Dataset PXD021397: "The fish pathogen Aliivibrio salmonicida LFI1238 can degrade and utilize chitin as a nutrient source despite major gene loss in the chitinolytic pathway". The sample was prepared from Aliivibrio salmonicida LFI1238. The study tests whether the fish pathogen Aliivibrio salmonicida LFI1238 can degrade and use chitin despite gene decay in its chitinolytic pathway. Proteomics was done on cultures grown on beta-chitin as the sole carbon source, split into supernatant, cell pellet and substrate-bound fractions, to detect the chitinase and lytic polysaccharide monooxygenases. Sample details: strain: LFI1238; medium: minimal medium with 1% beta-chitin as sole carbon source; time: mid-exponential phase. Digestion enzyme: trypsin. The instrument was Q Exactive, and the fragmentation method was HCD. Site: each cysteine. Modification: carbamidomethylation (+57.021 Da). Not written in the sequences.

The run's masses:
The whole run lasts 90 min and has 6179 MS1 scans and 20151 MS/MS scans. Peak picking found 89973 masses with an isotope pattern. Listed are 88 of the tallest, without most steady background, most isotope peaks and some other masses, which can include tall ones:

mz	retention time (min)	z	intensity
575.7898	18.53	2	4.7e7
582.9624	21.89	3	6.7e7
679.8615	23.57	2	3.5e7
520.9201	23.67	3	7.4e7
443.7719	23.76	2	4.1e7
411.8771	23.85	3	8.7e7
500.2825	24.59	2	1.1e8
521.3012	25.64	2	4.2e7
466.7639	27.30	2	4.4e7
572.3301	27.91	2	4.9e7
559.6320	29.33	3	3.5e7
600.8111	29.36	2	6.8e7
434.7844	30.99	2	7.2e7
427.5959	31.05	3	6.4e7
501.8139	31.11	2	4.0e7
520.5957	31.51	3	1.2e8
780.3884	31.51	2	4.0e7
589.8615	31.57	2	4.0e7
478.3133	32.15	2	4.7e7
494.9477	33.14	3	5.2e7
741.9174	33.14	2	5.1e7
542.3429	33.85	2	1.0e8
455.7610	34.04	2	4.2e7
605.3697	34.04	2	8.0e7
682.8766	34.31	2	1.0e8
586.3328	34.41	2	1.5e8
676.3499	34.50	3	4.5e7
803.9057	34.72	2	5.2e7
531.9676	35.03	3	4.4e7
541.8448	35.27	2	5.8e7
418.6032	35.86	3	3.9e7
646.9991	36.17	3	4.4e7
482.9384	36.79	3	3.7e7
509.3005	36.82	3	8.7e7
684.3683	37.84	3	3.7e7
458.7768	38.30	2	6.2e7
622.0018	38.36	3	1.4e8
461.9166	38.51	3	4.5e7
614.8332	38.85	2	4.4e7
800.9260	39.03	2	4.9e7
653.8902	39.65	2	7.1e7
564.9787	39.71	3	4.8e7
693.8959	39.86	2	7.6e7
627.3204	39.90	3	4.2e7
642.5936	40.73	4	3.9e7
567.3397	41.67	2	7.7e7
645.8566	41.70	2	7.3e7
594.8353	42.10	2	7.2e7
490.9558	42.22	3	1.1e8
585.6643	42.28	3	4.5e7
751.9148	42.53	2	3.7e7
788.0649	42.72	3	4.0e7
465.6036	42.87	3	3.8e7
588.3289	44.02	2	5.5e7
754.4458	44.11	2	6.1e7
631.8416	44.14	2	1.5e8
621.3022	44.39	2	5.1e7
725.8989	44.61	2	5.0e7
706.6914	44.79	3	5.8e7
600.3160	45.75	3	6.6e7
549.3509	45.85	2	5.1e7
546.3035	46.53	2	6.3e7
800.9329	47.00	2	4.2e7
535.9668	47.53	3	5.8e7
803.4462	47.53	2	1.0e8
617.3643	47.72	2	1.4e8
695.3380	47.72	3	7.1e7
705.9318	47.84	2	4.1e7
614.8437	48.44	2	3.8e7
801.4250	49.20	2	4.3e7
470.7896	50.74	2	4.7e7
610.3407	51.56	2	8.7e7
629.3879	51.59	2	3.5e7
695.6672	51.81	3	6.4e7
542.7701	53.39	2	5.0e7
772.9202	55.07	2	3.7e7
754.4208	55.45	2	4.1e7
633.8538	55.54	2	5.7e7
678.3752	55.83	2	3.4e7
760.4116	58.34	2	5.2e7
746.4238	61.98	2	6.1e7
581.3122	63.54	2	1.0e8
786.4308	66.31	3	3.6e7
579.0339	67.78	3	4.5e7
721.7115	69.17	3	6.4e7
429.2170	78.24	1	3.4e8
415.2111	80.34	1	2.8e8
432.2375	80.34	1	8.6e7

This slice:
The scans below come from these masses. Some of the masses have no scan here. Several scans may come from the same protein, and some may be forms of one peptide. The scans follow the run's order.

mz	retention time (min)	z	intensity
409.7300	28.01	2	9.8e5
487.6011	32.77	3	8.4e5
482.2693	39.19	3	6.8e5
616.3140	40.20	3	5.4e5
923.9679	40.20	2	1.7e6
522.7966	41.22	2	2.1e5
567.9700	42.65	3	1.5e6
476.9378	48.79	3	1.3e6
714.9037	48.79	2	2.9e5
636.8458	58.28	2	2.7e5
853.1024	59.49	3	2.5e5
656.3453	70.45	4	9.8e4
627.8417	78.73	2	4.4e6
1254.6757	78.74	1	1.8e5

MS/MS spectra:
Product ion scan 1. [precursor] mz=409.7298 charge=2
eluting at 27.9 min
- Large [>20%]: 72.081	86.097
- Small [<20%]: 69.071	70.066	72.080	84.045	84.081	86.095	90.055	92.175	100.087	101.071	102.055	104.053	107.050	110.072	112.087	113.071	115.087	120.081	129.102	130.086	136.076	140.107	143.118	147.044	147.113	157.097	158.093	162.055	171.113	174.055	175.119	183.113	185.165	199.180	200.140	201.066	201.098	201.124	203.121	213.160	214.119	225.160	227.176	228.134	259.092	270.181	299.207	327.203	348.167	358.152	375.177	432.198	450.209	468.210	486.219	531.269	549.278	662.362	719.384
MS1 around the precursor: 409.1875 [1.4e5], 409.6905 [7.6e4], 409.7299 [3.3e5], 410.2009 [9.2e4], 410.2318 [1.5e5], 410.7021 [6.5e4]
Fragment ions:
  175.12 y1+
  450.21 y3+
  549.28 y4+
  662.36 y5+
  719.38 y6+
  157.10 b2+
  270.18 b3+
  158.09 y1-NH3+
  375.18 y2-H2O+
  432.20 y3-H2O+
  531.27 y4-H2O+
  129.10 a2+
  143.12 int(GL-CO)
  171.11 int(GL)
  185.17 int(LV-CO)
  213.16 int(LV)
  327.20 int(GLVG)
  72.08 imm V
  86.10 imm L/I
  112.09 imm R-NH3
Candidate peptides:
1) VGLVGW[Dioxidation]R	good, 90%
Source protein: Aspartate-semialdehyde dehydrogenase (asd, B6EIH6)

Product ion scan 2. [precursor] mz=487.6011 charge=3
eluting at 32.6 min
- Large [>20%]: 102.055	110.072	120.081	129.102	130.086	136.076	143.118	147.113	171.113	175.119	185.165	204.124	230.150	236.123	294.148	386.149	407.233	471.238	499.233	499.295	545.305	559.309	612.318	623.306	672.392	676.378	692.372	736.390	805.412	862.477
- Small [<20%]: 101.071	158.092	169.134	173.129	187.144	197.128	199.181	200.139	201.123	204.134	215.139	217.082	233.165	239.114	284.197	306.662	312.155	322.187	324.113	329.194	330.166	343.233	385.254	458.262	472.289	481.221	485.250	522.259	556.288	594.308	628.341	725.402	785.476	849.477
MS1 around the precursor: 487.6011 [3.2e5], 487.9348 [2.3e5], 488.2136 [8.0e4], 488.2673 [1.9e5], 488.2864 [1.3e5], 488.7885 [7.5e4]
Fragment ions:
  147.11 y1+
  294.15 y2+
  407.23 y3+
  522.26 y4+
  623.31 y5+
  312.16 y5++
  736.39 y6+
  849.48 y7+
  239.11 b2+
  386.15 b3+
  499.23 b4+
  612.32 b5+
  306.66 b5++
  725.40 b6+
  129.10 y1-H2O+
  130.09 y1-NH3+
  230.15 y2-CH4SO+
  343.23 y3-CH4SO+
  458.26 y4-CH4SO+
  559.31 y5-CH4SO+
  672.39 y6-CH4SO+
  785.48 y7-CH4SO+
  481.22 b4-H2O+
  594.31 b5-H2O+
  471.24 a4+
  330.17 int(LTD)
  110.07 imm H
Candidate peptides:
1) HTM[Oxidation]ILLLTDIM[Oxidation]K	firm, 99%
Source protein: inorganic diphosphatase (ppaC, B6ES08)

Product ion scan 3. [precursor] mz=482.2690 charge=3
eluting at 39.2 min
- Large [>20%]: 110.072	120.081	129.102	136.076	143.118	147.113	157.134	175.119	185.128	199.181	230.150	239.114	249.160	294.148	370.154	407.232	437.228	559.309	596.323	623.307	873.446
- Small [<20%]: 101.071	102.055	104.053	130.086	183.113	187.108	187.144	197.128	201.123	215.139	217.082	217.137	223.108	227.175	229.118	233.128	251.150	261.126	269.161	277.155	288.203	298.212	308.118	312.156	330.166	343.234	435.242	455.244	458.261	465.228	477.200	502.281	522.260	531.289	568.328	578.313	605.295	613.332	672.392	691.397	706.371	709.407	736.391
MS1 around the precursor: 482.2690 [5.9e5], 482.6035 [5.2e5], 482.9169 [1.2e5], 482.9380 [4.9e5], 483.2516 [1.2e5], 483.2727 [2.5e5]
Against scan 2, the neutral mass is about 16.00 Da lighter. The peaks in common include that scan's b2+, y1+, y2+, y3+, y4+, y5+, y5++ and y6+. Moved by the same mass: that scan's b3+ to 370.15, b5+ to 596.32, b6+ to 709.41.
Fragment ions:
  147.11 y1+
  294.15 y2+
  407.23 y3+
  522.26 y4+
  623.31 y5+
  312.16 y5++
  736.39 y6+
  239.11 b2+
  370.15 b3+
  596.32 b5+
  709.41 b6+
  129.10 y1-H2O+
  130.09 y1-NH3+
  230.15 y2-CH4SO+
  343.23 y3-CH4SO+
  458.26 y4-CH4SO+
  559.31 y5-CH4SO+
  605.30 y5-H2O+
  672.39 y6-CH4SO+
  465.23 b4-H2O+
  578.31 b5-H2O+
  691.40 b6-H2O+
  568.33 a5+
  330.17 int(LTD)
  477.20 int(TDIM[Oxidation])
  104.05 imm M
  110.07 imm H
Candidate peptides:
1) HTMILLLTDIM[Oxidation]K	firm, 99%
Source protein: inorganic diphosphatase (ppaC, B6ES08)

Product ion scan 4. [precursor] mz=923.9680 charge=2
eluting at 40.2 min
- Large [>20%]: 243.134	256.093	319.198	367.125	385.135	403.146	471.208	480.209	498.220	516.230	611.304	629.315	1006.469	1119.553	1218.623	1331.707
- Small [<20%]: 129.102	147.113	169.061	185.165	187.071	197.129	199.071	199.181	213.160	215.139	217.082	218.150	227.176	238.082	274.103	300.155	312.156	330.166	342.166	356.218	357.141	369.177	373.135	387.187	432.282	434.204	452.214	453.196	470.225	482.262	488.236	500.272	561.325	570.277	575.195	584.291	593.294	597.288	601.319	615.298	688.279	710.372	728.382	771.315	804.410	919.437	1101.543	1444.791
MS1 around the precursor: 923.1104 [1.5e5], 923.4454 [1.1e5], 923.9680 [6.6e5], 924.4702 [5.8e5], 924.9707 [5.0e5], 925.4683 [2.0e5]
Fragment ions:
  147.11 y1+
  218.15 y2+
  319.20 y3+
  432.28 y4+
  561.33 y5+
  804.41 y7+
  919.44 y8+
  1006.47 y9+
  1119.55 y10+
  1218.62 y11+
  1331.71 y12+
  1444.79 y13+
  187.07 b2+
  274.10 b3+
  403.15 b4+
  516.23 b5+
  629.32 b6+
  728.38 b7+
  129.10 y1-H2O+
  1101.54 y10-H2O+
  169.06 b2-H2O+
  256.09 b3-H2O+
  385.14 b4-H2O+
  498.22 b5-H2O+
  611.30 b6-H2O+
  710.37 b7-H2O+
  488.24 a5+
  601.32 a6+
  185.17 int(LV-CO)
  197.13 int(LT-H2O)
  199.07 int(SE-H2O)
  199.18 int(LL-CO)
  213.16 int(LV)
  215.14 int(LT)
  217.08 int(SE)
  227.18 int(LL)
  243.13 int(EL)
  312.16 int(SEL-H2O)
  330.17 int(SEL)
  356.22 int(ELL)
  373.14 int(NEE)
  387.19 int(GSEL)
Candidate peptides:
1) EGSELLVISDNEELTAK	firm, 99%
Source protein: inorganic diphosphatase (ppaC, B6ES08)

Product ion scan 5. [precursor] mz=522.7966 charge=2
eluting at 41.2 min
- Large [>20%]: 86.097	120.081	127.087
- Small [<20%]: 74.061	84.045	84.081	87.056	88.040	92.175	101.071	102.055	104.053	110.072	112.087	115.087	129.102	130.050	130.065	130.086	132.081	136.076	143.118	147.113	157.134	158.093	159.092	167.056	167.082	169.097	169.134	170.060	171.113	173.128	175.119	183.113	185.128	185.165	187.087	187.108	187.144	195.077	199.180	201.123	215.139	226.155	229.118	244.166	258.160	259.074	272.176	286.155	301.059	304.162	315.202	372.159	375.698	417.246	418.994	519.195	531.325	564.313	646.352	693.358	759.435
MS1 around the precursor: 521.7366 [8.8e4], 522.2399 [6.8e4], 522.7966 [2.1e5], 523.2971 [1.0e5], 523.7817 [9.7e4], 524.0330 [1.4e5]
Fragment ions:
  175.12 y1+
  531.33 y5+
  646.35 y6+
  759.44 y7+
  286.16 b2+
  158.09 y1-NH3+
  258.16 a2+
  86.10 imm L/I
  88.04 imm D
  112.09 imm R-NH3
  159.09 imm W
Candidate peptides:
1) VWLDGVLSR	firm, 99%
Source protein: inorganic diphosphatase (ppaC, B6ES08)

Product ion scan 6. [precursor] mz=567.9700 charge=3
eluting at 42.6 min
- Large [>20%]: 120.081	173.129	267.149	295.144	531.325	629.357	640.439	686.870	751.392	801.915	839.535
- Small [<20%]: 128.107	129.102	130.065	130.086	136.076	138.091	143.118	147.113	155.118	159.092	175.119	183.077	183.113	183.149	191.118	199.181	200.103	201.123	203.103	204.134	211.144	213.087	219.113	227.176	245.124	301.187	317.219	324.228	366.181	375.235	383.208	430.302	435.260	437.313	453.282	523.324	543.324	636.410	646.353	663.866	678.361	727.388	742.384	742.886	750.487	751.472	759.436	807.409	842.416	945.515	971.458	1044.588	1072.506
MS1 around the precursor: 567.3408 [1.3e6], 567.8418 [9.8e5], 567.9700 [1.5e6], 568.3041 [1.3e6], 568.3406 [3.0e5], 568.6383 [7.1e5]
Relative to scan 5, the neutral mass is about 657.31 Da heavier. The peaks in common include that scan's y1+, y5+, y6+ and y7+.
Fragment ions:
  175.12 y1+
  375.24 y3+
  531.33 y5+
  646.35 y6+
  759.44 y7+
  945.52 y8+
  1044.59 y9+
  629.36 y11++
  686.87 y12++
  751.39 y13++
  801.92 y14++
  201.12 b2+
  245.12 y2-NH3+
  678.36 y12-NH3++
  742.38 y13-H2O++
  742.89 y13-NH3++
  183.11 b2-H2O+
  173.13 a2+
  159.09 imm W
Candidate peptides:
1) VTEN[Deamidated]GRVWLDGVLSR	firm, 99%
Source protein: inorganic diphosphatase (ppaC, B6ES08)

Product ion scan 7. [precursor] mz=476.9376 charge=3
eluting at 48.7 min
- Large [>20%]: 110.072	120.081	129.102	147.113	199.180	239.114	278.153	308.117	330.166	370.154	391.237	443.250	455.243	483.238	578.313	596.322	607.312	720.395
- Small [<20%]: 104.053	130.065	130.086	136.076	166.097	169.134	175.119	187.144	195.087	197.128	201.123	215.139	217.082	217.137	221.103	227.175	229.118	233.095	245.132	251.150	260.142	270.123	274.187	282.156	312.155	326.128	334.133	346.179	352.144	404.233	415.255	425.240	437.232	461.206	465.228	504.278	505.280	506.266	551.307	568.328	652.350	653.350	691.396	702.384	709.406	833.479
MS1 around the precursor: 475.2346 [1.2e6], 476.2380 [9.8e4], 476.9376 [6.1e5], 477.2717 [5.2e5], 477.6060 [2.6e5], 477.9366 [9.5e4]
Against scan 3, the neutral mass is about 15.99 Da lighter. Shared peaks include that scan's b2+, b3+, b5+, b6+ and y1+. Shifted by that mass: scan 3's y2+ to 278.15, y3+ to 391.24, y4+ to 506.27, y5+ to 607.31, y6+ to 720.40.
Fragment ions:
  147.11 y1+
  278.15 y2+
  391.24 y3+
  506.27 y4+
  607.31 y5+
  720.40 y6+
  833.48 y7+
  239.11 b2+
  370.15 b3+
  483.24 b4+
  596.32 b5+
  709.41 b6+
  129.10 y1-H2O+
  130.09 y1-NH3+
  260.14 y2-H2O+
  702.38 y6-H2O+
  221.10 b2-H2O+
  352.14 b3-H2O+
  465.23 b4-H2O+
  578.31 b5-H2O+
  691.40 b6-H2O+
  455.24 a4+
  568.33 a5+
  187.14 int(LT-CO)
  197.13 int(LT-H2O)
  199.18 int(IL-CO)
  201.12 int(DI-CO)
  215.14 int(LT)
  217.08 int(TD)
  217.14 int(MI-CO)
  227.18 int(IL)
  229.12 int(DI)
  233.10 int(TM)
  245.13 int(MI)
  312.16 int(LTD-H2O)
  330.17 int(LTD)
  346.18 int(TMI)
  443.25 int(LLTD)
  461.21 int(TDIM)
  104.05 imm M
  110.07 imm H
Candidate peptides:
1) HTMILLLTDIMK	firm, 99%
Source protein: inorganic diphosphatase (ppaC, B6ES08)

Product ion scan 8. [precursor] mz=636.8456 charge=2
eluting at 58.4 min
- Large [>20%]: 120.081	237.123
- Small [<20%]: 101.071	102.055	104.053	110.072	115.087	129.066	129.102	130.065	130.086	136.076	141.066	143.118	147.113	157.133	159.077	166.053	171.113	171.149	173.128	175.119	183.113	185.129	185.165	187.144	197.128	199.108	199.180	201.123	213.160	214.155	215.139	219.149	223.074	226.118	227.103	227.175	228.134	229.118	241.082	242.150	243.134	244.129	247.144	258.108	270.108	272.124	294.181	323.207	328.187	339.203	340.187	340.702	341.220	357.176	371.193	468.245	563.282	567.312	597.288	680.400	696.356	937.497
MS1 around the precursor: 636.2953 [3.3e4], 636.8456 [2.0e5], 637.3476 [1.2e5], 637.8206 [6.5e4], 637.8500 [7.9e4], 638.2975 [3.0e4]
Fragment ions:
  237.12 y2+
  242.15 b2+
  341.22 b3+
  567.31 b5+
  680.40 b6+
  937.50 b8+
  323.21 b3-H2O+
  101.07 a1+
  214.16 a2+
  185.17 int(IV-CO)
  197.13 int(VP)
  199.11 int(PQ[Deamidated]-CO)
  201.12 int(EV-CO)
  213.16 int(IV)
  215.14 int(Q[Deamidated]L-CO)
  219.15 int(VF-CO)
  227.10 int(PQ[Deamidated])
  229.12 int(EV)
  243.13 int(Q[Deamidated]L)
  247.14 int(VF)
  258.11 int(QE)
  340.19 int(PQ[Deamidated]L)
  357.18 int(QEV)
  371.19 int(Q[Deamidated]LQ)
  468.25 int(PQ[Deamidated]LQ)
  597.29 int(PQ[Deamidated]LQE)
  696.36 int(PQ[Deamidated]LQEV)
  102.06 imm E
  120.08 imm F
Candidate peptides:
1) QIVPQ[Deamidated]LQEVFA	good, 95%
Source protein: inorganic diphosphatase (ppaC, B6ES08)

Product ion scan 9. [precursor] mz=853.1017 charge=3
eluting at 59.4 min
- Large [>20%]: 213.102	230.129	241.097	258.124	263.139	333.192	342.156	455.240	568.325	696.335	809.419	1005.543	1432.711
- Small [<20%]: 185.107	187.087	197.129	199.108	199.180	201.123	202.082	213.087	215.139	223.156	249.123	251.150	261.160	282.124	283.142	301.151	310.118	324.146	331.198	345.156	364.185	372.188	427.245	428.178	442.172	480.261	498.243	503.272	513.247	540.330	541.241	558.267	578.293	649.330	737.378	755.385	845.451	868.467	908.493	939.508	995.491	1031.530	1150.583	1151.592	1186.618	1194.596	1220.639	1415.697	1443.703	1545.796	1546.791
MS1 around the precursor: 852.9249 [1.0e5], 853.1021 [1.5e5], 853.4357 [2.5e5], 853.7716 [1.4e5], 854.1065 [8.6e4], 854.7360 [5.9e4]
Fragment ions:
  333.19 y2+
  480.26 y3+
  696.34 y5+
  809.42 y6+
  908.49 y7+
  1005.54 y8+
  503.27 y8++
  1220.64 y10+
  1432.71 y12+
  1545.80 y13+
  1150.58 y20++
  258.12 b2+
  345.16 b3+
  558.27 b5+
  1415.70 y12-NH3+
  442.17 b4-NH3+
  541.24 b5-NH3+
  498.24 b9-NH3++
  230.13 a2+
  283.14 int(SNV-H2O)
  301.15 int(SNV)
  342.16 int(GFH)
  372.19 int(ASNV)
  428.18 int(PDTN)
  455.24 int(IGFH)
  1546.79 y13+ 13C
Candidate peptides:
1) WASNVIGFHLPDTNPVLSEFWK	firm, 99%
Source protein: Thiopurine S-methyltransferase (tpm, B6ENK8)

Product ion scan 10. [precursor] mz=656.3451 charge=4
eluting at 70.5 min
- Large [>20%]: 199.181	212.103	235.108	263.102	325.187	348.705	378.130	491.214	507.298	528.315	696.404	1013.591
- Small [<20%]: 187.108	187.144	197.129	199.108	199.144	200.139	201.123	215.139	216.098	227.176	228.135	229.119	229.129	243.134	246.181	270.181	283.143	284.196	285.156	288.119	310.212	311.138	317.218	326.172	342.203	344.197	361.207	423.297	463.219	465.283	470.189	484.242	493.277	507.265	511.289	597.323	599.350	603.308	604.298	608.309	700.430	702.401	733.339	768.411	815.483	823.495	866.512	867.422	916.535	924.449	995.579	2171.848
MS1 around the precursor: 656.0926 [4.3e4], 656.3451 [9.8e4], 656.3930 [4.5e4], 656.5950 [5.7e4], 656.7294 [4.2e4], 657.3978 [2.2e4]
Fragment ions:
  317.22 y3+
  528.32 y5+
  599.35 y6+
  696.40 y7+
  348.71 y7++
  866.51 y9+
  263.10 b2+
  378.13 b3+
  491.21 b4+
  604.30 b5+
  733.34 b6+
  187.11 y2-NH3+
  511.29 y5-NH3+
  235.11 a2+
  463.22 a4+
  197.13 int(PV)
  199.18 int(LI-CO)
  200.14 int(QV-CO)
  201.12 int(DL-CO)
  212.10 int(PN)
  215.14 int(IE-CO)
  216.10 int(SQ)
  227.18 int(LI)
  228.14 int(QV)
  229.12 int(DL)
  243.13 int(IE)
  270.18 int(VGI)
  283.14 int(APN)
  285.16 int(QVG)
  311.14 int(FY)
  325.19 int(PNL)
  326.17 int(EPV)
  342.20 int(DLI)
  344.20 int(PVF)
  493.28 int(PAPNL)
  608.31 int(PVFYT)
Candidate peptides:
1) DFDLIEPVFYTTSQVGIPAPNLGK isolated at M+1	good, 90%
Source protein: Aspartate-semialdehyde dehydrogenase (asd, B6EIH6)

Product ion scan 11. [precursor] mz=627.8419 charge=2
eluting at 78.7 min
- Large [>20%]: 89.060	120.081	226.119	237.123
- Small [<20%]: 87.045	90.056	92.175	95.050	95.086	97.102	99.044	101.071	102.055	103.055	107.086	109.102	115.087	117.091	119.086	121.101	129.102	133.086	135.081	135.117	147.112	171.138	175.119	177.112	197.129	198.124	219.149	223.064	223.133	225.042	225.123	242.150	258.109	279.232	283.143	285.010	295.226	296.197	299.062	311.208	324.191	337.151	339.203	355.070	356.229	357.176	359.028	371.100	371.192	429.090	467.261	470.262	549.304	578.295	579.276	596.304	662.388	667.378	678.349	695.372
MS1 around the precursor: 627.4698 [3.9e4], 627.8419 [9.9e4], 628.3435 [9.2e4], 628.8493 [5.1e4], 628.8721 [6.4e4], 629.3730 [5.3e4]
Against scan 8, this peptide measures about 18.01 Da lighter. Shared peaks include that scan's y2+. Shifted by that mass: that scan's b5+ to 549.30, b6+ to 662.39.
Fragment ions:
  90.06 y1+
  237.12 y2+
  225.12 b2+
  324.19 b3+
  549.30 b5+
  662.39 b6+
  197.13 a2+
  296.20 a3+
  339.20 int(PQL)
  357.18 int(QEV)
  371.19 int(LQE)
  467.26 int(PQLQ)
  470.26 int(LQEV)
  596.30 int(PQLQE)
  695.37 int(PQLQEV)
  101.07 imm Q
  102.06 imm E
  120.08 imm F
Candidate peptides:
1) [Gln->pyro-Glu]-QIVPQLQEVFA	firm, 99%
Source protein: inorganic diphosphatase (ppaC, B6ES08)

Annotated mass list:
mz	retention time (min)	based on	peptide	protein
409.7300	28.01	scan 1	VGLVGW[Dioxidation]R	asd
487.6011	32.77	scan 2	HTM[Oxidation]ILLLTDIM[Oxidation]K	ppaC
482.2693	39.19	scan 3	HTMILLLTDIM[Oxidation]K	ppaC
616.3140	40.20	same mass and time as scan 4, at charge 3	EGSELLVISDNEELTAK	ppaC
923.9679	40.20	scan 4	EGSELLVISDNEELTAK	ppaC
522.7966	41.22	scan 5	VWLDGVLSR	ppaC
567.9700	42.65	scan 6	VTEN[Deamidated]GRVWLDGVLSR	ppaC
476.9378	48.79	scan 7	HTMILLLTDIMK	ppaC
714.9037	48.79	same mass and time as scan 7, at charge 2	HTMILLLTDIMK	ppaC
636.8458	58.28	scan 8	QIVPQ[Deamidated]LQEVFA	ppaC
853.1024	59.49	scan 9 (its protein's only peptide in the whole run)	WASNVIGFHLPDTNPVLSEFWK	tpm (rests on one peptide)
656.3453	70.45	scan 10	DFDLIEPVFYTTSQVGIPAPNLGK isolated at M+1	asd
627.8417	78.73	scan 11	[Gln->pyro-Glu]-QIVPQLQEVFA	ppaC
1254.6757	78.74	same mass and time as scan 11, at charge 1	[Gln->pyro-Glu]-QIVPQLQEVFA	ppaC

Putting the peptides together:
- Scans 1 and 10: 2 peptides of Aspartate-semialdehyde dehydrogenase (asd, B6EIH6). These scans cover residues 3-9 and 25-48 of its 371 residues.
- Scans 2, 3, 4, 5, 6, 7, 8 and 11: 5 peptides of inorganic diphosphatase (ppaC, B6ES08). These scans cover residues 246-274, 279-293 and 296-306 of its 306 residues.